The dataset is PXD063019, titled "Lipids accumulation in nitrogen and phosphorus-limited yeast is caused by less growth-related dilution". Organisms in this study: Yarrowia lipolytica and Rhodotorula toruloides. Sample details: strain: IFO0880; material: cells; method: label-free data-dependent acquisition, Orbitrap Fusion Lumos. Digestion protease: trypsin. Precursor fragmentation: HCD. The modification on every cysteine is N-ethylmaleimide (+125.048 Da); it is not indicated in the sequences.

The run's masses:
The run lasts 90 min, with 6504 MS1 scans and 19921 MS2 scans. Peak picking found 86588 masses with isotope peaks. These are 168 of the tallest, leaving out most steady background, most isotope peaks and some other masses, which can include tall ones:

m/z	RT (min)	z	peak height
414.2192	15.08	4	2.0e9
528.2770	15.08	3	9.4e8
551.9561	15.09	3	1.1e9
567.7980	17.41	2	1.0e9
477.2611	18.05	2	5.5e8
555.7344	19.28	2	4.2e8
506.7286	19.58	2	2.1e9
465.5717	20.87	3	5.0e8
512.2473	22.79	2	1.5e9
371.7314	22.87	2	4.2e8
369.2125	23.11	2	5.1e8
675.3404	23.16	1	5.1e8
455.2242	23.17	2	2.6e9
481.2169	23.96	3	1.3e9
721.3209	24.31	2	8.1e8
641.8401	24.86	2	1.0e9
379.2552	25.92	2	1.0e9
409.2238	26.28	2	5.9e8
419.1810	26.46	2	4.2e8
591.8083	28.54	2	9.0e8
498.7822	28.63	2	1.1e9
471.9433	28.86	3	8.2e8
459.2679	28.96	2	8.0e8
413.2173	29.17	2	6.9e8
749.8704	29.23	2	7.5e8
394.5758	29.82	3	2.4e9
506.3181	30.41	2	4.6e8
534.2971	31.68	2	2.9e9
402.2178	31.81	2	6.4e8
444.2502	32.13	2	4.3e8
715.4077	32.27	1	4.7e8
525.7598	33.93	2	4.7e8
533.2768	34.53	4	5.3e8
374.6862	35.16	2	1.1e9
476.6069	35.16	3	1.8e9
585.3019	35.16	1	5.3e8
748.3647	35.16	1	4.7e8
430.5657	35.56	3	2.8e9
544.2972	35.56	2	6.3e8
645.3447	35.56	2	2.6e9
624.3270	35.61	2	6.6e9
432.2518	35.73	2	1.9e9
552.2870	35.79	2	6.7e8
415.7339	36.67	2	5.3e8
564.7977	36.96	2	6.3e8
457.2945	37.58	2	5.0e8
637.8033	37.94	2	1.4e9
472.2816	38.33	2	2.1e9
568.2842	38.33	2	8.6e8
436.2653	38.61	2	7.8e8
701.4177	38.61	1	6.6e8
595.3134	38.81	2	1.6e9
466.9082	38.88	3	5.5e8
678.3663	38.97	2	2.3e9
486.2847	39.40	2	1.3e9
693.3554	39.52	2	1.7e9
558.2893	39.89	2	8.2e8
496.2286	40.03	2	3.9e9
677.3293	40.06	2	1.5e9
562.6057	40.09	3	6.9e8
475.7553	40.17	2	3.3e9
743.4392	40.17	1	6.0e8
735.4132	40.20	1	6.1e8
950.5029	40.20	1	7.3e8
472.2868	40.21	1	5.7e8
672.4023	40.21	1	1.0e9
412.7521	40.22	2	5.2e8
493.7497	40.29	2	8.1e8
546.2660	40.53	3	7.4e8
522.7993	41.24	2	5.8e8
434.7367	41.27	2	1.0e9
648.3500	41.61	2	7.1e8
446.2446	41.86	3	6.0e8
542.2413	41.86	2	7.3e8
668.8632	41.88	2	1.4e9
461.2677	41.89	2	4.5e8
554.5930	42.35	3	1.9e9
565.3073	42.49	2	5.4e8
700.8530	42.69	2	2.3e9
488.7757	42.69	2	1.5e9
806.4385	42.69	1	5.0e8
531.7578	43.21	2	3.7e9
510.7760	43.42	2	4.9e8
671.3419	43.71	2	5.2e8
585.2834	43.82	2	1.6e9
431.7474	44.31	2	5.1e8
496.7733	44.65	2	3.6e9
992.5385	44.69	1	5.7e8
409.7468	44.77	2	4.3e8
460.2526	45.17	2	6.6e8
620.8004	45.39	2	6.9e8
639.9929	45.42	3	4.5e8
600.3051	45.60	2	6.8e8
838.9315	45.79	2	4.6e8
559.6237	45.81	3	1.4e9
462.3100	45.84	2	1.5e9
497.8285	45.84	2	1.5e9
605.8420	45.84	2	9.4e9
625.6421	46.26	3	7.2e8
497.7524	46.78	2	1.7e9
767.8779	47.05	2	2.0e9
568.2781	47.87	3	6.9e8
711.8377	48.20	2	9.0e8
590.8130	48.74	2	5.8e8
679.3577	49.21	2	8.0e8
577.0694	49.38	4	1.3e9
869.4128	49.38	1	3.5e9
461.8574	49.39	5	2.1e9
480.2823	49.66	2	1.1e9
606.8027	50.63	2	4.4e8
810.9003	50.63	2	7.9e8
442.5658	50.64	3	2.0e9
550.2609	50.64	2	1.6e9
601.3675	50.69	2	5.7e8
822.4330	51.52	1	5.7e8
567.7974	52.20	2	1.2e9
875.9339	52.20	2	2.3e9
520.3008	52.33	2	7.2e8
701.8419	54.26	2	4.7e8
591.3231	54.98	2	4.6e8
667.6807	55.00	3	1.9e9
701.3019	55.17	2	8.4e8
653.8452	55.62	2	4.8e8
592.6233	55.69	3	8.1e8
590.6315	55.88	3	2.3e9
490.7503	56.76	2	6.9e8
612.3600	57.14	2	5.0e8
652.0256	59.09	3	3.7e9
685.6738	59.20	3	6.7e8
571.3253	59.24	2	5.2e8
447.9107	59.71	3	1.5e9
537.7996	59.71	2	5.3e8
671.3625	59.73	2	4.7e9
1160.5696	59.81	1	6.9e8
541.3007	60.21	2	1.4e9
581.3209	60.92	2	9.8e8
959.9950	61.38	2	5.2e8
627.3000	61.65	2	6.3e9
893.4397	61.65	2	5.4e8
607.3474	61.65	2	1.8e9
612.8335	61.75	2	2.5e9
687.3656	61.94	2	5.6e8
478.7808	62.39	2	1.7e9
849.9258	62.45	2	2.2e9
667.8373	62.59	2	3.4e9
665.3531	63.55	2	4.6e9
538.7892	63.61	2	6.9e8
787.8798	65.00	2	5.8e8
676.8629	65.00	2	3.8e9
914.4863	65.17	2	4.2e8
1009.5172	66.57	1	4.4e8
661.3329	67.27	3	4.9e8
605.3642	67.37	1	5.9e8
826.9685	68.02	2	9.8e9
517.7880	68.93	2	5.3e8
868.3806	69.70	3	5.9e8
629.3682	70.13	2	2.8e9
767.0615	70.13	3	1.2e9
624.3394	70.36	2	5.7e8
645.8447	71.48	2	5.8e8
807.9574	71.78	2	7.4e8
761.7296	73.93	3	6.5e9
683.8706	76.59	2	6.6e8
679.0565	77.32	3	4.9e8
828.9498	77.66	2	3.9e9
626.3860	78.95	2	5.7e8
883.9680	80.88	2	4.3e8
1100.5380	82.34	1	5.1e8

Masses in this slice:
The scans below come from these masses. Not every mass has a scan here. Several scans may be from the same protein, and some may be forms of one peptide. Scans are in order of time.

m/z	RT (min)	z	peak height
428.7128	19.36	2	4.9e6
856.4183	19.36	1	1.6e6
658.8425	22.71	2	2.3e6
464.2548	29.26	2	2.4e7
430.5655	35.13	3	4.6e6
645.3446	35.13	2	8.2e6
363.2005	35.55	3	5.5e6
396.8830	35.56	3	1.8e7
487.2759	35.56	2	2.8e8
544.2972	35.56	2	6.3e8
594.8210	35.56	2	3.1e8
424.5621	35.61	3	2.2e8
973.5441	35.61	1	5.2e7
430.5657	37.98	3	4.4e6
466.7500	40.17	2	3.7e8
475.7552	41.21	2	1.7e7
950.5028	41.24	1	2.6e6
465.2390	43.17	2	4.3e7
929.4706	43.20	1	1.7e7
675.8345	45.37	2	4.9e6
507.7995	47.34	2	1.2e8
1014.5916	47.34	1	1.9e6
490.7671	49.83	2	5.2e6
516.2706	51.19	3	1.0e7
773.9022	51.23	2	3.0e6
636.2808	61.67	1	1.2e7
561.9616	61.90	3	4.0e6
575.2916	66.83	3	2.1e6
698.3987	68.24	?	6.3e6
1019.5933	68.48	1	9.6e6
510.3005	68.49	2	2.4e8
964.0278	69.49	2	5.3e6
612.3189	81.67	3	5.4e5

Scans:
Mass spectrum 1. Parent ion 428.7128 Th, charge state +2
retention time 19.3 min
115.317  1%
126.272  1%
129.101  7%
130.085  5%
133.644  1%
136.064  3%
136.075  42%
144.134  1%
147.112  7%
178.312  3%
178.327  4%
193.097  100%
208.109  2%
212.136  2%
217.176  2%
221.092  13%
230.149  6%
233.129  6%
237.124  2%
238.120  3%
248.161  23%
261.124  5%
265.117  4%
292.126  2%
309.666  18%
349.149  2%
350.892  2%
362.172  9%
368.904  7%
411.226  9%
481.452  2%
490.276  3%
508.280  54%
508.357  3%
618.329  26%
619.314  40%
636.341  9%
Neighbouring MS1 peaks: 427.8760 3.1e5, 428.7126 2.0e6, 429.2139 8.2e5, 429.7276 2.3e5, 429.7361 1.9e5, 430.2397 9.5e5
Ion assignments: [(147.112, "y1 +K"), (248.161, "y2 +T"), (411.226, "y3 +Y"), (508.280, "y4 +P"), (636.341, "y5 +Q"), (221.092, "b2 +GY"), (349.149, "b3 +Q"), (129.101, "y1-H2O"), (130.085, "y1-NH3"), (230.149, "y2-H2O"), (490.276, "y4-H2O"), (618.329, "y5-H2O"), (619.314, "y5-NH3"), (309.666, "y5-H2O 2+"), (193.097, "a2"), (233.129, "internal PY-CO"), (237.124, "internal YT-CO"), (261.124, "internal PY"), (265.117, "internal YT"), (362.172, "internal PYT"), (136.075, "imm(Y)")]
Best match: GYQPYTK - 99%
Source protein: BY PROTMAP: gi|342319308|gb|EGU11257.1| Nuclear pore complex protein [Rhodotorula glutinis ATCC 204091] (FGENESH: predicted gene_1.734, A0A0K3C7R5)

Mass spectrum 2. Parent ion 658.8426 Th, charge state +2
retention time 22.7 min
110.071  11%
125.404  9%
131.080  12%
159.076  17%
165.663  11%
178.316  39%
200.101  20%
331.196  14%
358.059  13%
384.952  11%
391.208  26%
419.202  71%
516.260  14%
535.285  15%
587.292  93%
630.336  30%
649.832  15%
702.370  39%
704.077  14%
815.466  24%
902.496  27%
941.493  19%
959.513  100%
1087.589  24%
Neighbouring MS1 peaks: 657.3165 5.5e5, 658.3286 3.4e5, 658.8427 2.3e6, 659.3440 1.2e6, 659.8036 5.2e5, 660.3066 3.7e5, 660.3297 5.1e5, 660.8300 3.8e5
Ion assignments: [(331.196, "y3 +SPK"), (702.370, "y7"), (815.466, "y8 +L"), (902.496, "y9 +S"), (959.513, "y10 +G"), (1087.589, "y11 +Q"), (159.076, "b2 +SA"), (941.493, "y10-H2O"), (535.285, "y11-H2O 2+"), (131.080, "a2"), (649.832, "precursor-H2O 2+"), (200.101, "internal AQ")]
Best match: SAAQGSLATAQSPK - 99%
Source protein: BY PROTMAP: gi|342319308|gb|EGU11257.1| Nuclear pore complex protein [Rhodotorula glutinis ATCC 204091] (FGENESH: predicted gene_1.734, A0A0K3C7R5)

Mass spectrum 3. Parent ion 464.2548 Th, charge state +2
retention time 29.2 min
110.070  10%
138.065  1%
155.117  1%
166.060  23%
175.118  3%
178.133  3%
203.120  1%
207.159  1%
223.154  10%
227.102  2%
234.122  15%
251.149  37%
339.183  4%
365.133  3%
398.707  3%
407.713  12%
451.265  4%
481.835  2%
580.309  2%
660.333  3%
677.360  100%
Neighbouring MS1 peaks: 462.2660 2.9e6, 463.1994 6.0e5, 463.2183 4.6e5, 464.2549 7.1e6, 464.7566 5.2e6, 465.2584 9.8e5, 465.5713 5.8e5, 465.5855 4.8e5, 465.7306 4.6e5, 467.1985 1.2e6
Ion assignments: [(175.118, "y1 +R"), (451.265, "y3 +LY"), (580.309, "y4 +E"), (677.360, "y5 +P"), (339.183, "y5 2+"), (407.713, "y6 2+ +H"), (251.149, "b2 +IH"), (660.333, "y5-NH3"), (398.707, "y6-H2O 2+"), (223.154, "a2"), (227.102, "internal PE"), (110.070, "imm(H)")]
Best match: IHPELYR - 99%
Source protein: Fimbrin (RHTO0S_31e00364g, A0A061BK08)

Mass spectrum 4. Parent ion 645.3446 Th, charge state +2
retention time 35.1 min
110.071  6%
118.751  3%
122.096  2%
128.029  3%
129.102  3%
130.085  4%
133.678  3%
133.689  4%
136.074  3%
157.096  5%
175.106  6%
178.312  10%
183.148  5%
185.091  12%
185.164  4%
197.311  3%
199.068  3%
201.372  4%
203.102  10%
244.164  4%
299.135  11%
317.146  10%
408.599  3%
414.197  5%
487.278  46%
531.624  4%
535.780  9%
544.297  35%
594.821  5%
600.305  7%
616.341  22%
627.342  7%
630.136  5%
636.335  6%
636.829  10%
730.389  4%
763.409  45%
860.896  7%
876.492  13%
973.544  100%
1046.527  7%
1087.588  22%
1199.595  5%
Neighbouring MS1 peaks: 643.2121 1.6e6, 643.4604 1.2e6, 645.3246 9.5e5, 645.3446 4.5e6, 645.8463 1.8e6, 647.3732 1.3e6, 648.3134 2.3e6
Ion assignments: [(244.164, "y2 +PK"), (616.341, "y5 +ESR"), (763.409, "y6 +F"), (876.492, "y7 +L"), (973.544, "y8 +P"), (487.278, "y8 2+"), (1087.588, "y9 +N"), (544.297, "y9 2+"), (594.821, "y10 2+ +T"), (203.102, "b2 +TT"), (317.146, "b3 +N"), (414.197, "b4 +P"), (1046.527, "b9"), (129.102, "y1-H2O"), (130.085, "y1-NH3"), (535.780, "y9-NH3 2+"), (185.091, "b2-H2O"), (299.135, "b3-H2O"), (175.106, "a2"), (636.335, "precursor-H2O 2+"), (636.829, "precursor-NH3 2+"), (730.389, "internal PLFESR")]
Best match: TTNPLFESRPK - 99%
Source protein: 60S ribosomal protein L8 (RHTO0S_09e06436g, A0A061B9L5)

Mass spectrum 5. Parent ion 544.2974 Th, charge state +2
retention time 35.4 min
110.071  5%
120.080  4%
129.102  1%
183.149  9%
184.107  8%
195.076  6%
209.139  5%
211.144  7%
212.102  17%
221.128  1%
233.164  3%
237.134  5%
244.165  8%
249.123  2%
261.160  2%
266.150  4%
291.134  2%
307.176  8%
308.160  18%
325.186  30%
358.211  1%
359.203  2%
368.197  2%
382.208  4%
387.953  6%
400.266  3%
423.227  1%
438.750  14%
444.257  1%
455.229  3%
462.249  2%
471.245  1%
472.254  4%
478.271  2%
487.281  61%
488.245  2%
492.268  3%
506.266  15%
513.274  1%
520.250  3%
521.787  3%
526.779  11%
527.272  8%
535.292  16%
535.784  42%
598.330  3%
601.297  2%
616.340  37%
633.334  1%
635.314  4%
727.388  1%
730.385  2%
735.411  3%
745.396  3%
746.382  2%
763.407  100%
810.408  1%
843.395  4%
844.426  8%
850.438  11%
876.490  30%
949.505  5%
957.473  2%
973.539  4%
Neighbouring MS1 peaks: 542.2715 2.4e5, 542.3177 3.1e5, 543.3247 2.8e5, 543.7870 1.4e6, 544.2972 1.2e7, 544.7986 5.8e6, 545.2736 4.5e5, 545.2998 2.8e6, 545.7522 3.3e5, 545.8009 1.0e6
Against scan 4, the neutral mass is about 202.09 Da lighter. The peaks in common include that scan's y2, y5, y6, y7, y8 and y8 2+. Moved by the same mass: that scan's b4 to 212.102 (b2 here), b9 to 844.426 (b7 here).
Ion assignments: [(244.165, "y2 +PK"), (400.266, "y3 +R"), (616.340, "y5 +ES"), (763.407, "y6 +F"), (382.208, "y6 2+"), (876.490, "y7 +L"), (438.750, "y7 2+"), (973.539, "y8 +P"), (487.281, "y8 2+"), (212.102, "b2 +NP"), (325.186, "b3 +L"), (472.254, "b4 +F"), (601.297, "b5 +E"), (844.426, "b7 +SR"), (471.245, "b8 2+ +P"), (129.102, "y1-H2O"), (598.330, "y5-H2O"), (745.396, "y6-H2O"), (746.382, "y6-NH3"), (478.271, "y8-H2O 2+"), (195.076, "b2-NH3"), (307.176, "b3-H2O"), (308.160, "b3-NH3"), (455.229, "b4-NH3"), (184.107, "a2"), (444.257, "a4"), (535.292, "precursor-H2O 2+"), (535.784, "precursor-NH3 2+"), (183.149, "internal PL-CO"), (211.144, "internal PL"), (233.164, "internal LF-CO"), (261.160, "internal LF"), (358.211, "internal PLF"), (520.250, "internal FESR"), (730.385, "internal PLFESR"), (120.080, "imm(F)")]
Best match: NPLFESRPK - 99%
Source protein: 60S ribosomal protein L8 (RHTO0S_09e06436g, A0A061B9L5)

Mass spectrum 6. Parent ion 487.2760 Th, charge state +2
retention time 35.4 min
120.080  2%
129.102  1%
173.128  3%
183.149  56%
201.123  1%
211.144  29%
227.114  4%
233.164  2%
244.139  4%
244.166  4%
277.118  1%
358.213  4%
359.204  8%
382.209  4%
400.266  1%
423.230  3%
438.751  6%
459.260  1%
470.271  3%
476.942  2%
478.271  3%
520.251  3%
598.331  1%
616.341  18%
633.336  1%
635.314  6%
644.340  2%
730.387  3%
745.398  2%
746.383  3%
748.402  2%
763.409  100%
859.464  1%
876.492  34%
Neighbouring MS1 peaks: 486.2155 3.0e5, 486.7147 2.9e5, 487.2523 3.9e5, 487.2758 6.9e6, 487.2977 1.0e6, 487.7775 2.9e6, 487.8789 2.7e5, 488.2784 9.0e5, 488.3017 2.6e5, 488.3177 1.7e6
Relative to scan 5, the neutral mass is about 114.04 Da lighter. The two peak together, so the shorter may have broken off the longer in the ion source. Recurring here: scan 5's y2, y3, y5, y6, y6 2+, y7 and y7 2+. Shifted by that mass: that scan's b3 to 211.144 (b2 here), b4 to 358.213 (b3 here), b7 to 730.387 (b6 here).
Ion assignments: [(244.166, "y2 +PK"), (400.266, "y3 +R"), (616.341, "y5 +ES"), (763.409, "y6 +F"), (382.209, "y6 2+"), (876.492, "y7 +L"), (438.751, "y7 2+"), (211.144, "b2 +PL"), (358.213, "b3 +F"), (730.387, "b6 +ESR"), (129.102, "y1-H2O"), (470.271, "y4-NH3"), (598.331, "y5-H2O"), (745.398, "y6-H2O"), (746.383, "y6-NH3"), (859.464, "y7-NH3"), (183.149, "a2"), (478.271, "precursor-H2O 2+"), (244.139, "internal SR"), (277.118, "internal FE"), (520.251, "internal FESR"), (120.080, "imm(F)")]
Best match: PLFESRPK - 99%
Source protein: 60S ribosomal protein L8 (RHTO0S_09e06436g, A0A061B9L5)

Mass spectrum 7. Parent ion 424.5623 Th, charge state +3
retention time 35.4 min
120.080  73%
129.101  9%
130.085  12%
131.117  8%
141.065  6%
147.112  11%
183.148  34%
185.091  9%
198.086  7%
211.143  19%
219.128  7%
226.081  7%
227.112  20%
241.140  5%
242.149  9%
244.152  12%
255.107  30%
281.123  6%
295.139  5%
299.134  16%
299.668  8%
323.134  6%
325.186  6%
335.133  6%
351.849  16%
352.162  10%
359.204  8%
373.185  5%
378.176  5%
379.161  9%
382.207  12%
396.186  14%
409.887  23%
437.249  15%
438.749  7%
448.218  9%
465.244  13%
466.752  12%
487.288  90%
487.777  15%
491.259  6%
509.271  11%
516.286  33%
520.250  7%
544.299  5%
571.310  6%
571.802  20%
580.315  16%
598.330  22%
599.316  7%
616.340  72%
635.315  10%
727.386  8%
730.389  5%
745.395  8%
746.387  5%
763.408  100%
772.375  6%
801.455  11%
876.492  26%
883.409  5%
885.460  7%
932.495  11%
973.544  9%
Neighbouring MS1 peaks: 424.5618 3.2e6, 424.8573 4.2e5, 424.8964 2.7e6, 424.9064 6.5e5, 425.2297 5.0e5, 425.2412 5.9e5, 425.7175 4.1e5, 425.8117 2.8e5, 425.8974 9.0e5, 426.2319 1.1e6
Ion assignments: [(147.112, "y1 +K"), (244.152, "y4 2+ +SRP"), (616.340, "y5 +E"), (763.408, "y6 +F"), (382.207, "y6 2+"), (876.492, "y7 +L"), (438.749, "y7 2+"), (973.544, "y8 +P"), (325.186, "y8 3+"), (544.299, "y9 2+ +N"), (185.091, "b2 +T(-h2o)T"), (299.134, "b3 +N"), (396.186, "b4 +P"), (509.271, "b5 +L"), (129.101, "y1-H2O"), (130.085, "y1-NH3"), (598.330, "y5-H2O"), (599.316, "y5-NH3"), (299.668, "y5-H2O 2+"), (745.395, "y6-H2O"), (746.387, "y6-NH3"), (281.123, "b3-H2O"), (378.176, "b4-H2O"), (379.161, "b4-NH3"), (491.259, "b5-H2O"), (183.148, "internal PL-CO"), (211.143, "internal PL"), (520.250, "internal FESR"), (730.389, "internal PLFESR"), (120.080, "imm(F)")]
Best match: T(-h2o)TNPLFESRPK - 45%; else TT(-h2o)NPLFESRPK - 45%
Source protein: 60S ribosomal protein L8 (RHTO0S_09e06436g, A0A061B9L5)

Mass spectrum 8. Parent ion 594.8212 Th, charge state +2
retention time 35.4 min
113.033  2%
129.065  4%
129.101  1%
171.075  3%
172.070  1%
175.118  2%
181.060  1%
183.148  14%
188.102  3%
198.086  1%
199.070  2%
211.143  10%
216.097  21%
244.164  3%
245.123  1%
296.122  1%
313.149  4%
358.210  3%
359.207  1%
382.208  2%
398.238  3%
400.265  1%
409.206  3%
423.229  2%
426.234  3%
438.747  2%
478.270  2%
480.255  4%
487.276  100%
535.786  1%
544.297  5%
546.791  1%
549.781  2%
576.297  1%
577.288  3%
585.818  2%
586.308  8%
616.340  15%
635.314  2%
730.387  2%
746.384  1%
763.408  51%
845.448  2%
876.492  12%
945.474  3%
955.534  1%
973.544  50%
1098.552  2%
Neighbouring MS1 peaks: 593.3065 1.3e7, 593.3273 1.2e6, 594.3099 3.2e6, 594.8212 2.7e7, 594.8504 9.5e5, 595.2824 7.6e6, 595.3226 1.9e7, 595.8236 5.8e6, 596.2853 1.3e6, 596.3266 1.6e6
Relative to scan 4, the neutral mass is about 101.05 Da lighter. Shared peaks include that scan's y2, y5, y6, y7, y8, y8 2+ and y9 2+. Moved by the same mass: that scan's b3 to 216.097 (b2 here), b4 to 313.149 (b3 here), b9 to 945.474 (b8 here).
Ion assignments: [(244.164, "y2 +PK"), (400.265, "y3 +R"), (616.340, "y5 +ES"), (763.408, "y6 +F"), (382.208, "y6 2+"), (876.492, "y7 +L"), (438.747, "y7 2+"), (973.544, "y8 +P"), (487.276, "y8 2+"), (544.297, "y9 2+ +N"), (216.097, "b2 +TN"), (313.149, "b3 +P"), (426.234, "b4 +L"), (945.474, "b8"), (129.101, "y1-H2O"), (746.384, "y6-NH3"), (955.534, "y8-H2O"), (478.270, "y8-H2O 2+"), (535.786, "y9-NH3 2+"), (198.086, "b2-H2O"), (199.070, "b2-NH3"), (296.122, "b3-NH3"), (409.206, "b4-NH3"), (188.102, "a2"), (398.238, "a4"), (585.818, "precursor-H2O 2+"), (586.308, "precursor-NH3 2+"), (183.148, "internal PL-CO"), (211.143, "internal PL"), (358.210, "internal PLF"), (730.387, "internal PLFESR")]
Best match: TNPLFESRPK - 99%
Source protein: 60S ribosomal protein L8 (RHTO0S_09e06436g, A0A061B9L5)

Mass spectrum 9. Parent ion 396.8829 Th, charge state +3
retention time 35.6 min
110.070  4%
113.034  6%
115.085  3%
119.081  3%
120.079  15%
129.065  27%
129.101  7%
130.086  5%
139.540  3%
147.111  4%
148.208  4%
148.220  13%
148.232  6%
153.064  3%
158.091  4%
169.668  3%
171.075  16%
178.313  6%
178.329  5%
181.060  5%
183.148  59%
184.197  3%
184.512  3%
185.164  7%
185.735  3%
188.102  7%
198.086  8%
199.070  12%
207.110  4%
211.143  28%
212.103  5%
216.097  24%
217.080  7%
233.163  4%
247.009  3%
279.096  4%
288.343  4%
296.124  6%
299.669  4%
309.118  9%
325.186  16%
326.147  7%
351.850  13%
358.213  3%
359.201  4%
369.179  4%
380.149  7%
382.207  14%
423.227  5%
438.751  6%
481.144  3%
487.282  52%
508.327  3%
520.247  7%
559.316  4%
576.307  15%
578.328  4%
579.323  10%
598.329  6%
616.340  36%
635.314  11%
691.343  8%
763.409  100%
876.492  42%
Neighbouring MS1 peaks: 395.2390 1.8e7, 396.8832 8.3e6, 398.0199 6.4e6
The same neutral mass as scan 8, at another charge and at about the same time. Shared peaks include that scan's b2, y5, y6, y6 2+, y7, y7 2+ and y8 2+.
Ion assignments: [(147.111, "y1 +K"), (616.340, "y5"), (763.409, "y6 +F"), (382.207, "y6 2+"), (876.492, "y7 +L"), (438.751, "y7 2+"), (487.282, "y8 2+ +P"), (325.186, "y8 3+"), (216.097, "b2 +TN"), (129.101, "y1-H2O"), (130.086, "y1-NH3"), (598.329, "y5-H2O"), (299.669, "y5-H2O 2+"), (198.086, "b2-H2O"), (199.070, "b2-NH3"), (296.124, "b3-NH3"), (188.102, "a2"), (183.148, "internal PL-CO"), (211.143, "internal PL"), (212.103, "internal NP"), (217.080, "internal ES"), (358.213, "internal PLF"), (520.247, "internal FESR"), (120.079, "imm(F)")]
Best match: TNPLFESRPK - 99%
Source protein: 60S ribosomal protein L8 (RHTO0S_09e06436g, A0A061B9L5)

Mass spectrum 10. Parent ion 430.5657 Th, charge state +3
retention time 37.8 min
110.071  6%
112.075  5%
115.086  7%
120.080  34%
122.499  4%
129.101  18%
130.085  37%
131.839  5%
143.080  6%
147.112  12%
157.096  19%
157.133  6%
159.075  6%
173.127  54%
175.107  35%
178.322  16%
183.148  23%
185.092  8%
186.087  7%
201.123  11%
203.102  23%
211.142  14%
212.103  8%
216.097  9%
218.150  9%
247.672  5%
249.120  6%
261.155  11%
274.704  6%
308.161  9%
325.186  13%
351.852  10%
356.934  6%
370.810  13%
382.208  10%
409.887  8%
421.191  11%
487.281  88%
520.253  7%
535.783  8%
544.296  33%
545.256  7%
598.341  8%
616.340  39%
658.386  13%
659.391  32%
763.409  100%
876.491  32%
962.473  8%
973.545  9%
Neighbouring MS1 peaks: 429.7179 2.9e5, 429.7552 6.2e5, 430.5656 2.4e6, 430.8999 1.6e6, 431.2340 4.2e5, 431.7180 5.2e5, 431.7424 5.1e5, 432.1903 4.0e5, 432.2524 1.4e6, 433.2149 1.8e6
Same neutral mass as scan 4, at another charge, but 3 min later. Shared peaks include scan 4's b2, y5, y6, y7, y8, y8 2+ and y9 2+.
Ion assignments: [(147.112, "y1 +K"), (616.340, "y5"), (763.409, "y6 +F"), (382.208, "y6 2+"), (876.491, "y7 +L"), (973.545, "y8 +P"), (487.281, "y8 2+"), (325.186, "y8 3+"), (544.296, "y9 2+ +N"), (203.102, "b2 +TT"), (129.101, "y1-H2O"), (130.085, "y1-NH3"), (535.783, "y9-NH3 2+"), (185.092, "b2-H2O"), (175.107, "a2"), (183.148, "internal PL-CO"), (211.142, "internal PL"), (212.103, "internal NP"), (216.097, "internal TN"), (520.253, "internal FESR"), (120.080, "imm(F)")]
Best match: TTNPLFESRPK - 99%
Source protein: 60S ribosomal protein L8 (RHTO0S_09e06436g, A0A061B9L5)

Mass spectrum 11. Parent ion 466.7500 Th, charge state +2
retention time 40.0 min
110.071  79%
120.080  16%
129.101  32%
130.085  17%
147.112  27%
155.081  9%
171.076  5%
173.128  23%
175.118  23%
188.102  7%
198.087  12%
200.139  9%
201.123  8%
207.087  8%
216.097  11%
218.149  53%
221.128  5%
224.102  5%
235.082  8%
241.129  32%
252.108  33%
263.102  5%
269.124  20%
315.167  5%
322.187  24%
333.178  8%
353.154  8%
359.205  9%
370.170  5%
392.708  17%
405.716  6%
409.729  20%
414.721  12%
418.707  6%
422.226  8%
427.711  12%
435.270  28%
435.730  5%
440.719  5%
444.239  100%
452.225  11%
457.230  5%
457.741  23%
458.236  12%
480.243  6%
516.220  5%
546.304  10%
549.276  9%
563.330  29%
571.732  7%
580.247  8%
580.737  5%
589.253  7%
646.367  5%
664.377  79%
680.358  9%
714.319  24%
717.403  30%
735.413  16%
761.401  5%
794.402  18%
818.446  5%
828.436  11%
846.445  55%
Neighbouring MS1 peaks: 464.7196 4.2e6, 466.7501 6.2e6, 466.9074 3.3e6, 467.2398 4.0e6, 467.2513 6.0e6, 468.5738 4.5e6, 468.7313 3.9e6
Ion assignments: [(175.118, "y1 +R"), (322.187, "y2 +F"), (435.270, "y3 +L"), (563.330, "y4 +Q"), (664.377, "y5 +T"), (735.413, "y6 +A"), (818.446, "y7 +T(-h2o)"), (409.729, "y7 2+"), (198.087, "b2 +NT(-h2o)"), (269.124, "b3 +A"), (370.170, "b4 +T"), (546.304, "y4-NH3"), (646.367, "y5-H2O"), (717.403, "y6-H2O"), (359.205, "y6-H2O 2+"), (241.129, "a3"), (457.741, "precursor-H2O 2+"), (458.236, "precursor-NH3 2+"), (120.080, "imm(F)")]
Best match: NT(-h2o)ATQLFR - 75%; else NTAT(-h2o)QLFR - 10%; else another sequence or form - 15%
Source protein: 60S ribosomal protein L8 (RHTO0S_09e06436g, A0A061B9L5)

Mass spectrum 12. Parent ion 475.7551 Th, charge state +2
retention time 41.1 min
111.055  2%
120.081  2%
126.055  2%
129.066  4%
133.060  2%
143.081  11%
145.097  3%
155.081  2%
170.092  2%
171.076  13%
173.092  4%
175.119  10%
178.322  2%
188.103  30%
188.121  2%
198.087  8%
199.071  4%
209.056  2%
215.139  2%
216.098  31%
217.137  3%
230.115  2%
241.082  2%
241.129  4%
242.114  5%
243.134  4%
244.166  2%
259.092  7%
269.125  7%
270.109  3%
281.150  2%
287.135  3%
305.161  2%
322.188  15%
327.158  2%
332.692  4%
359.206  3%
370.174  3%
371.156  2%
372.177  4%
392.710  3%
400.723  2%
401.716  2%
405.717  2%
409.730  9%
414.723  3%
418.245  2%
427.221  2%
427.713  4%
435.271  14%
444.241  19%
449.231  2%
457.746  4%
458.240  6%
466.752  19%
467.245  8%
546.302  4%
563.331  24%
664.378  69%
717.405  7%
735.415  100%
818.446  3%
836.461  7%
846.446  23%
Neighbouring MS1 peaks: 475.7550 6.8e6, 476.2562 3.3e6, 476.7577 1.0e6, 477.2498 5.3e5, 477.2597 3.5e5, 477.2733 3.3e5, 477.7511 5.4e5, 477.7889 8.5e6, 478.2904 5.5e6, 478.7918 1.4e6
Ion assignments: [(175.119, "y1 +R"), (322.188, "y2 +F"), (435.271, "y3 +L"), (563.331, "y4 +Q"), (664.378, "y5 +T"), (332.692, "y5 2+"), (735.415, "y6 +A"), (836.461, "y7 +T"), (216.098, "b2 +NT"), (287.135, "b3 +A"), (305.161, "y2-NH3"), (418.245, "y3-NH3"), (546.302, "y4-NH3"), (717.405, "y6-H2O"), (359.206, "y6-H2O 2+"), (818.446, "y7-H2O"), (409.730, "y7-H2O 2+"), (198.087, "b2-H2O"), (199.071, "b2-NH3"), (269.125, "b3-H2O"), (270.109, "b3-NH3"), (370.174, "b4-H2O"), (371.156, "b4-NH3"), (188.103, "a2"), (466.752, "precursor-H2O 2+"), (467.245, "precursor-NH3 2+"), (145.097, "internal TA-CO"), (155.081, "internal TA-H2O"), (173.092, "internal TA"), (230.115, "internal TQ"), (120.081, "imm(F)")]
Best match: NTATQLFR - 99%
Source protein: 60S ribosomal protein L8 (RHTO0S_09e06436g, A0A061B9L5)

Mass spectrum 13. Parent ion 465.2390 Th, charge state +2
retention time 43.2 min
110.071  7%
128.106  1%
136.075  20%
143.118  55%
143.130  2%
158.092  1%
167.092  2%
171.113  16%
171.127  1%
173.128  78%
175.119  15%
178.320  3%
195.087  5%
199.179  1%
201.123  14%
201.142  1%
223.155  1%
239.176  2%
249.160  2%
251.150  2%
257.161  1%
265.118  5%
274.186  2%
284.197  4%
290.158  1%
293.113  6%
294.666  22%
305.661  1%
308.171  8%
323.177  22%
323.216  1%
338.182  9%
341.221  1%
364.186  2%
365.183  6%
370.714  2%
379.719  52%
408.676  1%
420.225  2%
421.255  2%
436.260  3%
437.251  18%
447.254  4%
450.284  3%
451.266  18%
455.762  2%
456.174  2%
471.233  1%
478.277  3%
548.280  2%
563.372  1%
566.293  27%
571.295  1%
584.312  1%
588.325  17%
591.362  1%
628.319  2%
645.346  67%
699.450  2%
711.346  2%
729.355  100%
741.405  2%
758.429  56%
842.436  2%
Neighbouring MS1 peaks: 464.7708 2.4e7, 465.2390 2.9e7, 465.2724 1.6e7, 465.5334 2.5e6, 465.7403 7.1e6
Ion assignments: [(175.119, "y1 +R"), (274.186, "y2 +V"), (437.251, "y3 +Y"), (566.293, "y4 +E"), (729.355, "y5 +Y"), (365.183, "y5 2+"), (842.436, "y6 +L"), (201.123, "b2 +SL"), (364.186, "b3 +Y"), (158.092, "y1-NH3"), (257.161, "y2-NH3"), (420.225, "y3-NH3"), (548.280, "y4-H2O"), (711.346, "y5-H2O"), (173.128, "a2"), (265.118, "internal YE-CO"), (293.113, "internal YE"), (456.174, "internal YEY"), (136.075, "imm(Y)")]
Best match: SLYEYVR - 99%
Source protein: BY PROTMAP: gi|342319308|gb|EGU11257.1| Nuclear pore complex protein [Rhodotorula glutinis ATCC 204091] (FGENESH: predicted gene_1.734, A0A0K3C7R5)

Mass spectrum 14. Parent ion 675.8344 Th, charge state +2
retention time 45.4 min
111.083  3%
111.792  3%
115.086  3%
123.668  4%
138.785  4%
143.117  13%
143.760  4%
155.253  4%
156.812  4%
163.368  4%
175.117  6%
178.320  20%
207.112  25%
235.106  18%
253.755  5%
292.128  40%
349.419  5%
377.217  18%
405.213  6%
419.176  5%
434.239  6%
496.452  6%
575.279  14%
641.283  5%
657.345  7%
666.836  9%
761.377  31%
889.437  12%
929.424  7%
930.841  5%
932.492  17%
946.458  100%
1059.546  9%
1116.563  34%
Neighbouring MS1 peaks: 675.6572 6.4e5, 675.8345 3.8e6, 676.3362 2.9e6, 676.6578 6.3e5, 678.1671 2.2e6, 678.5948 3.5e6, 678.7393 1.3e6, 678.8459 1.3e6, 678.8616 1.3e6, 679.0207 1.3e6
Ion assignments: [(419.176, "y4"), (575.279, "y5 +R"), (761.377, "y7 +SV"), (889.437, "y8 +Q"), (946.458, "y9 +G"), (1059.546, "y10 +I"), (1116.563, "y11 +G"), (235.106, "b2 +SF"), (292.128, "b3 +G"), (405.213, "b4 +I"), (932.492, "b9"), (929.424, "y9-NH3"), (207.112, "a2"), (377.217, "a4"), (666.836, "precursor-H2O 2+")]
Best match: SFGIGQSVRPTSD - 99%
Source protein: 60S ribosomal protein L8 (RHTO0S_09e06436g, A0A061B9L5)

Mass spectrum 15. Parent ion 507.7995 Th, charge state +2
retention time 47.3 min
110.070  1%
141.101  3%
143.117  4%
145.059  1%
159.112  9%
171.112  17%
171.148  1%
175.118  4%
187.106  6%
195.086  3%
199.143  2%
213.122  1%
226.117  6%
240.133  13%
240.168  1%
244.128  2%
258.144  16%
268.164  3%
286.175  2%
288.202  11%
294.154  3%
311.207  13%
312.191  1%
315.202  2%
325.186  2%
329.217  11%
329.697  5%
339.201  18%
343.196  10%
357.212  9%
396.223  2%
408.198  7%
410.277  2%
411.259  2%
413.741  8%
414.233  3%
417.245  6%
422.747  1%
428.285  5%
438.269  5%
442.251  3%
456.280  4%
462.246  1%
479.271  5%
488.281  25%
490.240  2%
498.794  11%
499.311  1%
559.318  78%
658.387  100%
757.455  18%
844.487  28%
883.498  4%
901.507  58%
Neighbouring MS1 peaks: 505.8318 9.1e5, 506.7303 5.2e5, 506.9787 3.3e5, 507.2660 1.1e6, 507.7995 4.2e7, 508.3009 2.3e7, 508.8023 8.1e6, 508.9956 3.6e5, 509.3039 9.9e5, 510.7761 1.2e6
Ion assignments: [(175.118, "y1 +R"), (288.202, "y2 +L"), (417.245, "y3 +E"), (488.281, "y4 +A"), (559.318, "y5 +A"), (658.387, "y6 +V"), (329.697, "y6 2+"), (757.455, "y7 +V"), (844.487, "y8 +S"), (422.747, "y8 2+"), (901.507, "y9 +G"), (171.112, "b2 +IG"), (258.144, "b3 +S"), (357.212, "b4 +V"), (456.280, "b5 +V"), (413.741, "y8-H2O 2+"), (414.233, "y8-NH3 2+"), (883.498, "y9-H2O"), (442.251, "y9-H2O 2+"), (240.133, "b3-H2O"), (339.201, "b4-H2O"), (438.269, "b5-H2O"), (143.117, "a2"), (329.217, "a4"), (428.285, "a5"), (498.794, "precursor-H2O 2+"), (145.059, "internal GS"), (159.112, "internal SV-CO"), (171.148, "internal VV-CO"), (187.106, "internal SV"), (199.143, "internal VV"), (226.117, "internal GSV-H2O"), (244.128, "internal GSV"), (268.164, "internal SVV-H2O"), (286.175, "internal SVV"), (343.196, "internal GSVV")]
Best match: IGSVVAAELR - 99%
Source protein: Large ribosomal subunit protein uL14m (RHTO0S_18e01926g, A0A061BEW8)

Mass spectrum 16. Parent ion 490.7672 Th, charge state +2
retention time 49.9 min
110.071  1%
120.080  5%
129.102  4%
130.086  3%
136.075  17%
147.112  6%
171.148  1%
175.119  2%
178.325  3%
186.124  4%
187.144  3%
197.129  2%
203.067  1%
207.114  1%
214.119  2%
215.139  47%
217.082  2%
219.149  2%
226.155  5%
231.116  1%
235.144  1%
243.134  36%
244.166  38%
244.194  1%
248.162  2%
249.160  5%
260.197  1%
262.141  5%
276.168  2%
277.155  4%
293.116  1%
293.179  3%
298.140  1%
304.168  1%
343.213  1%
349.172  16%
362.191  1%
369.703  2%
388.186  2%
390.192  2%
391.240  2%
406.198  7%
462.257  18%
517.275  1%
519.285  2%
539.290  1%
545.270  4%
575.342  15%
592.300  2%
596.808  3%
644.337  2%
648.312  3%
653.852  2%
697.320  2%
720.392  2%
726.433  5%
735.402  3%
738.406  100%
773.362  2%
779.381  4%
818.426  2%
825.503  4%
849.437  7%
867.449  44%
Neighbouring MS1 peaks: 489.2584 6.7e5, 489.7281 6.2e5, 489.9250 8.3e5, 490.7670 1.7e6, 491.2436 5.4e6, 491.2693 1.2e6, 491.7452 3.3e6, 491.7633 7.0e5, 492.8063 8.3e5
Ion assignments: [(147.112, "y1 +K"), (262.141, "y2 +D"), (349.172, "y3 +S"), (462.257, "y4 +L"), (575.342, "y5 +L"), (738.406, "y6 +Y"), (369.703, "y6 2+"), (867.449, "y7 +E"), (243.134, "b2 +IE"), (406.198, "b3 +Y"), (519.285, "b4 +L"), (129.102, "y1-H2O"), (130.086, "y1-NH3"), (720.392, "y6-H2O"), (849.437, "y7-H2O"), (388.186, "b3-H2O"), (215.139, "a2"), (203.067, "internal SD"), (249.160, "internal YL-CO"), (277.155, "internal YL"), (293.116, "internal EY"), (136.075, "imm(Y)")]
Best match: IEYLLSDK - 99%
Source protein: Phospholipid-transporting ATPase (AAT19DRAFT_10754, A0A2S9ZZP1)

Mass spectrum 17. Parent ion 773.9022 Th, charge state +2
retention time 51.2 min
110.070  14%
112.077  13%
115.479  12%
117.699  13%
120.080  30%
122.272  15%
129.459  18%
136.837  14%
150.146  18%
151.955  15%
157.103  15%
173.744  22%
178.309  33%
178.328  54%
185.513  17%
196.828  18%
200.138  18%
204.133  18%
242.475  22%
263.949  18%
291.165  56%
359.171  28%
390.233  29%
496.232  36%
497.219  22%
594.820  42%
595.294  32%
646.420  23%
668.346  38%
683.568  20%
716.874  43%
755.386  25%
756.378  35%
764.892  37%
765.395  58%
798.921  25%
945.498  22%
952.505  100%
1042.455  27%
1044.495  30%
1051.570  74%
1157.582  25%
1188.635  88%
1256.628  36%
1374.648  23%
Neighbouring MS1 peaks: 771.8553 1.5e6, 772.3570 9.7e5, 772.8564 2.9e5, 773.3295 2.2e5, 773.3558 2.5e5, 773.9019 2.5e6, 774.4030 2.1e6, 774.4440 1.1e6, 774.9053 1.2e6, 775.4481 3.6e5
Ion assignments: [(204.133, "y2 +GK"), (291.165, "y3 +S"), (390.233, "y4 +V"), (952.505, "y9"), (1051.570, "y10 +V"), (1188.635, "y11 +H"), (594.820, "y11 2+"), (668.346, "y12 2+ +F"), (716.874, "y13 2+ +P"), (359.171, "b3 +NPF"), (496.232, "b4 +H"), (595.294, "b5 +V"), (1044.495, "b9"), (1157.582, "b10 +L"), (1256.628, "b11 +V"), (764.892, "precursor-H2O 2+"), (765.395, "precursor-NH3 2+"), (110.070, "imm(H)"), (120.080, "imm(F)")]
Best match: NPFHVSQAYLVSGK - 99%
Source protein: BY PROTMAP: gi|342319308|gb|EGU11257.1| Nuclear pore complex protein [Rhodotorula glutinis ATCC 204091] (FGENESH: predicted gene_1.734, A0A0K3C7R5)

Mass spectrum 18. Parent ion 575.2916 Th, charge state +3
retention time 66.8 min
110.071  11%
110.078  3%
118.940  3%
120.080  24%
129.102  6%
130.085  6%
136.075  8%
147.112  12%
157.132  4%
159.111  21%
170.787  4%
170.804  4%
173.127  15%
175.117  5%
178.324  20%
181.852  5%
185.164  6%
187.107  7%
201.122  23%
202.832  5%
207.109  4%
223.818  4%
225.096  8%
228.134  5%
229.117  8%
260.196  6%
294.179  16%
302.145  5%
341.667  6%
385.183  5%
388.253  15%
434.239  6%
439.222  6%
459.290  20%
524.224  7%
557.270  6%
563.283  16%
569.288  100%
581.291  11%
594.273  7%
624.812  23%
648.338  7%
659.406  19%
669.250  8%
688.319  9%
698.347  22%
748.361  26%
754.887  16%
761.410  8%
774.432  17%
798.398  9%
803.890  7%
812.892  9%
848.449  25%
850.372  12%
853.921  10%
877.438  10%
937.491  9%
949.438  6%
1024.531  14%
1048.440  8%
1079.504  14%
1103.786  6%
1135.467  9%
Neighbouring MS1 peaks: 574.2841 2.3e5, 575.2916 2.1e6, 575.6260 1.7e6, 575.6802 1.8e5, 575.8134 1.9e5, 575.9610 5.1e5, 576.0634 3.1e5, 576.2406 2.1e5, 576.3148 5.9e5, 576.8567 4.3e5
Ion assignments: [(147.112, "y1 +K"), (260.196, "y2 +L"), (388.253, "y4 +GA"), (459.290, "y5 +A"), (659.406, "y7 +SL"), (774.432, "y8 +D"), (937.491, "y9 +Y"), (1024.531, "y10 +S"), (581.291, "y11 2+ +H"), (624.812, "y12 2+ +S"), (698.347, "y13 2+ +F"), (754.887, "y14 2+ +L"), (798.398, "y15 2+ +S"), (563.283, "b5"), (129.102, "y1-H2O"), (130.085, "y1-NH3"), (341.667, "b6-H2O 2+"), (385.183, "b7-H2O 2+"), (1048.440, "b9-NH3"), (524.224, "b9-H2O 2+"), (1135.467, "b10-NH3"), (688.319, "b13-H2O 2+"), (569.288, "precursor-H2O 3+"), (173.127, "internal SL-CO"), (201.122, "internal SL"), (225.096, "internal SH"), (110.071, "imm(H)"), (120.080, "imm(F)"), (136.075, "imm(Y)")]
Best match: QSLFSHSYDSLAGALK - 99%
Source protein: Leucine rich repeat domain containing protein (AAT19DRAFT_13977, A0A2T0AAD2)

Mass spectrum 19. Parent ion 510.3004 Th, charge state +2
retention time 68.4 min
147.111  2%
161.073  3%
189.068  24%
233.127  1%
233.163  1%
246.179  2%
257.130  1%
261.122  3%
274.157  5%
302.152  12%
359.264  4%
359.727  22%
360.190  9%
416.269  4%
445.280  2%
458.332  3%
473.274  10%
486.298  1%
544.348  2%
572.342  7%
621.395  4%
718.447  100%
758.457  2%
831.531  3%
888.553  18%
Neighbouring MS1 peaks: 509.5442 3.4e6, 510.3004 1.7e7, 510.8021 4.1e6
Ion assignments: [(147.111, "y1 +K"), (246.179, "y2 +V"), (359.264, "y3 +I"), (458.332, "y4 +V"), (621.395, "y5 +Y"), (718.447, "y6 +P"), (359.727, "y6 2+"), (831.531, "y7 +I"), (416.269, "y7 2+"), (888.553, "y8 +G"), (189.068, "b2 +MG"), (302.152, "b3 +I"), (161.073, "a2"), (274.157, "a3"), (233.127, "internal PY-CO"), (261.122, "internal PY"), (360.190, "internal PYV"), (473.274, "internal IPYV"), (572.342, "internal PYVIV")]
Best match: MGIPYVIVK - 99%
Source protein: 60S ribosomal protein L8 (RHTO0S_09e06436g, A0A061B9L5)

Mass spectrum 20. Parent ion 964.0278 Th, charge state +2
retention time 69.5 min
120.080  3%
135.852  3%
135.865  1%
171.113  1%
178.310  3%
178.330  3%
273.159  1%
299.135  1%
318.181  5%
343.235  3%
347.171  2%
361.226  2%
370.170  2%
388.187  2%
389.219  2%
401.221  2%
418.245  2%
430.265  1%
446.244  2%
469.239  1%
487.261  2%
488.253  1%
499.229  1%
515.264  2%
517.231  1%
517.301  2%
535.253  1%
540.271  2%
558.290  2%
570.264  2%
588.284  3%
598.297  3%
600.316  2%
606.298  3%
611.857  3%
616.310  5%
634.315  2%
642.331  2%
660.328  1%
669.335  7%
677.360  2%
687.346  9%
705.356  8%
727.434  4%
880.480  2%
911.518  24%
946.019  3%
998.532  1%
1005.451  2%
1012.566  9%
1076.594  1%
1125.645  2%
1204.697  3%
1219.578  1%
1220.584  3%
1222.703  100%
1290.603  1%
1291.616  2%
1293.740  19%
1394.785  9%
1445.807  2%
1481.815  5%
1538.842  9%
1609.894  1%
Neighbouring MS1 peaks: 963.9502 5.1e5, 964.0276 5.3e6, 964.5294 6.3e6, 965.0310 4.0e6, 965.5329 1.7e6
Ion assignments: [(343.235, "y3 +PVK"), (430.265, "y4 +S"), (517.301, "y5 +S"), (727.434, "y7 +PL"), (911.518, "y9 +PS"), (1012.566, "y10 +T"), (1125.645, "y11 +L"), (1222.703, "y12 +P"), (611.857, "y12 2+"), (1293.740, "y13 +A"), (1394.785, "y14 +T"), (1481.815, "y15 +S"), (1538.842, "y16 +G"), (1609.894, "y17 +A"), (171.113, "b2 +VA"), (318.181, "b3 +F"), (389.219, "b4 +A"), (446.244, "b5 +G"), (634.315, "b7 +ST"), (705.356, "b8 +A"), (1204.697, "y12-H2O"), (515.264, "b6-H2O"), (616.310, "b7-H2O"), (687.346, "b8-H2O"), (998.532, "b11-H2O"), (361.226, "a4"), (418.245, "a5"), (677.360, "a8"), (347.171, "internal AFAG"), (120.080, "imm(F)")]
Best match: VAFAGSTAPLTPSPLSSPVK - 99%
Source protein: BY PROTMAP: gi|342319308|gb|EGU11257.1| Nuclear pore complex protein [Rhodotorula glutinis ATCC 204091] (FGENESH: predicted gene_1.734, A0A0K3C7R5)

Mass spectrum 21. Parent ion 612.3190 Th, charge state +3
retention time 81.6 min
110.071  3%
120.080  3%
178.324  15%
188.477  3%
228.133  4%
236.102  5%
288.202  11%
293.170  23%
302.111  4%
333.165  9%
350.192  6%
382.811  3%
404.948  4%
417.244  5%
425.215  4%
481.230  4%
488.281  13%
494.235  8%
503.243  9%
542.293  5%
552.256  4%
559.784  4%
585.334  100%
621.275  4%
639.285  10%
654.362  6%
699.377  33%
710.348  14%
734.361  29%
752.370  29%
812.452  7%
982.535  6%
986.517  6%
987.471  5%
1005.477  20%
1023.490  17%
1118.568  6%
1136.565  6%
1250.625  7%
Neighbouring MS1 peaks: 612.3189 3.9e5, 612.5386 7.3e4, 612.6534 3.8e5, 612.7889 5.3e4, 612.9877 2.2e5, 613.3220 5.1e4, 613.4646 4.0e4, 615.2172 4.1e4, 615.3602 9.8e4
Ion assignments: [(288.202, "y2 +IR"), (417.244, "y3 +E"), (488.281, "y4 +A"), (585.334, "y5 +P"), (293.170, "y5 2+"), (699.377, "y6 +N"), (350.192, "y6 2+"), (812.452, "y7 +L"), (986.517, "y9 +SS"), (542.293, "y10 2+ +P"), (302.111, "b2 +DW"), (552.256, "b4 +LH"), (639.285, "b5 +S"), (752.370, "b6 +I"), (425.215, "b7 2+ +P"), (1023.490, "b9 +SS"), (1136.565, "b10 +L"), (1250.625, "b11 +N"), (621.275, "b5-H2O"), (734.361, "b6-H2O"), (1005.477, "b9-H2O"), (503.243, "b9-H2O 2+"), (1118.568, "b10-H2O"), (559.784, "b10-H2O 2+"), (228.133, "internal LN"), (110.071, "imm(H)")]
Best match: DWLHSIPSSLNPAEIR - 99%
Source protein: BY PROTMAP: gi|342319308|gb|EGU11257.1| Nuclear pore complex protein [Rhodotorula glutinis ATCC 204091] (FGENESH: predicted gene_1.734, A0A0K3C7R5)

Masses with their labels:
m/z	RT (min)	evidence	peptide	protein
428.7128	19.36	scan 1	GYQPYTK	BY PROTMAP: gi|342319308|gb|EGU11257.1| Nuclear pore complex protein [Rhodotorula glutinis ATCC 204091] (A0A0K3C7R5)
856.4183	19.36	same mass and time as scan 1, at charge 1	GYQPYTK	BY PROTMAP: gi|342319308|gb|EGU11257.1| Nuclear pore complex protein [Rhodotorula glutinis ATCC 204091] (A0A0K3C7R5)
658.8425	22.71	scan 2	SAAQGSLATAQSPK	BY PROTMAP: gi|342319308|gb|EGU11257.1| Nuclear pore complex protein [Rhodotorula glutinis ATCC 204091] (A0A0K3C7R5)
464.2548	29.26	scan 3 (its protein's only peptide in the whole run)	IHPELYR	Fimbrin (A0A061BK08) (rests on one peptide)
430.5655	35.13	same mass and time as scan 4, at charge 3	TTNPLFESRPK	60S ribosomal protein L8 (A0A061B9L5)
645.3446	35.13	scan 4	TTNPLFESRPK	60S ribosomal protein L8 (A0A061B9L5)
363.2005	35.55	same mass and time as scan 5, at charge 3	NPLFESRPK	60S ribosomal protein L8 (A0A061B9L5)
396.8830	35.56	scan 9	TNPLFESRPK	60S ribosomal protein L8 (A0A061B9L5)
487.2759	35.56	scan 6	PLFESRPK	60S ribosomal protein L8 (A0A061B9L5)
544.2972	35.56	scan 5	NPLFESRPK	60S ribosomal protein L8 (A0A061B9L5)
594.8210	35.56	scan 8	TNPLFESRPK	60S ribosomal protein L8 (A0A061B9L5)
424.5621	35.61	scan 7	T(-h2o)TNPLFESRPK (site uncertain)	60S ribosomal protein L8 (A0A061B9L5)
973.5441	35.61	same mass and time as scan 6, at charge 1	PLFESRPK	60S ribosomal protein L8 (A0A061B9L5)
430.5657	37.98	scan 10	TTNPLFESRPK	60S ribosomal protein L8 (A0A061B9L5)
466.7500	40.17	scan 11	NT(-h2o)ATQLFR (site uncertain)	60S ribosomal protein L8 (A0A061B9L5)
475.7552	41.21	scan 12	NTATQLFR	60S ribosomal protein L8 (A0A061B9L5)
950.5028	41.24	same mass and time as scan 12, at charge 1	NTATQLFR	60S ribosomal protein L8 (A0A061B9L5)
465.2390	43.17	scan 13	SLYEYVR	BY PROTMAP: gi|342319308|gb|EGU11257.1| Nuclear pore complex protein [Rhodotorula glutinis ATCC 204091] (A0A0K3C7R5)
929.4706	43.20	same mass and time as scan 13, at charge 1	SLYEYVR	BY PROTMAP: gi|342319308|gb|EGU11257.1| Nuclear pore complex protein [Rhodotorula glutinis ATCC 204091] (A0A0K3C7R5)
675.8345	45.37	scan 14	SFGIGQSVRPTSD	60S ribosomal protein L8 (A0A061B9L5)
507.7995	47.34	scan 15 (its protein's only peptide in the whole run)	IGSVVAAELR	Large ribosomal subunit protein uL14m (A0A061BEW8) (rests on one peptide)
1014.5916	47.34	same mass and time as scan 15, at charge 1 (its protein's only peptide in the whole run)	IGSVVAAELR	Large ribosomal subunit protein uL14m (A0A061BEW8) (rests on one peptide)
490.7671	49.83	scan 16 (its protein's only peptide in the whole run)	IEYLLSDK	Phospholipid-transporting ATPase (A0A2S9ZZP1) (rests on one peptide)
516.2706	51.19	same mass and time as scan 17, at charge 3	NPFHVSQAYLVSGK	BY PROTMAP: gi|342319308|gb|EGU11257.1| Nuclear pore complex protein [Rhodotorula glutinis ATCC 204091] (A0A0K3C7R5)
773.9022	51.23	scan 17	NPFHVSQAYLVSGK	BY PROTMAP: gi|342319308|gb|EGU11257.1| Nuclear pore complex protein [Rhodotorula glutinis ATCC 204091] (A0A0K3C7R5)
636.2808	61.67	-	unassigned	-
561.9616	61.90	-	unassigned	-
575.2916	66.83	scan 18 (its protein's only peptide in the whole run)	QSLFSHSYDSLAGALK	Leucine rich repeat domain containing protein (A0A2T0AAD2) (rests on one peptide)
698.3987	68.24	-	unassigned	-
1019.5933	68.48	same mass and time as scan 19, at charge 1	MGIPYVIVK	60S ribosomal protein L8 (A0A061B9L5)
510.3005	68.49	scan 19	MGIPYVIVK	60S ribosomal protein L8 (A0A061B9L5)
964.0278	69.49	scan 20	VAFAGSTAPLTPSPLSSPVK	BY PROTMAP: gi|342319308|gb|EGU11257.1| Nuclear pore complex protein [Rhodotorula glutinis ATCC 204091] (A0A0K3C7R5)
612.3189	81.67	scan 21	DWLHSIPSSLNPAEIR	BY PROTMAP: gi|342319308|gb|EGU11257.1| Nuclear pore complex protein [Rhodotorula glutinis ATCC 204091] (A0A0K3C7R5)

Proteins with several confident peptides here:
- Scans 1, 2, 13, 17, 20 and 21: 6 peptides of BY PROTMAP: gi|342319308|gb|EGU11257.1| Nuclear pore complex protein [Rhodotorula glutinis ATCC 204091] (FGENESH: predicted gene_1.734, A0A0K3C7R5). These scans cover residues 113-128, 130-136, 188-194, 379-392, 1467-1486 and 2407-2420 of its 2763 residues.
- Scans 4, 5, 6, 7, 8, 9, 10, 11, 12, 14 and 19: 7 peptides of 60S ribosomal protein L8 (RHTO0S_09e06436g, A0A061B9L5). These scans cover residues 20-43, 83-90 and 171-179 of its 262 residues.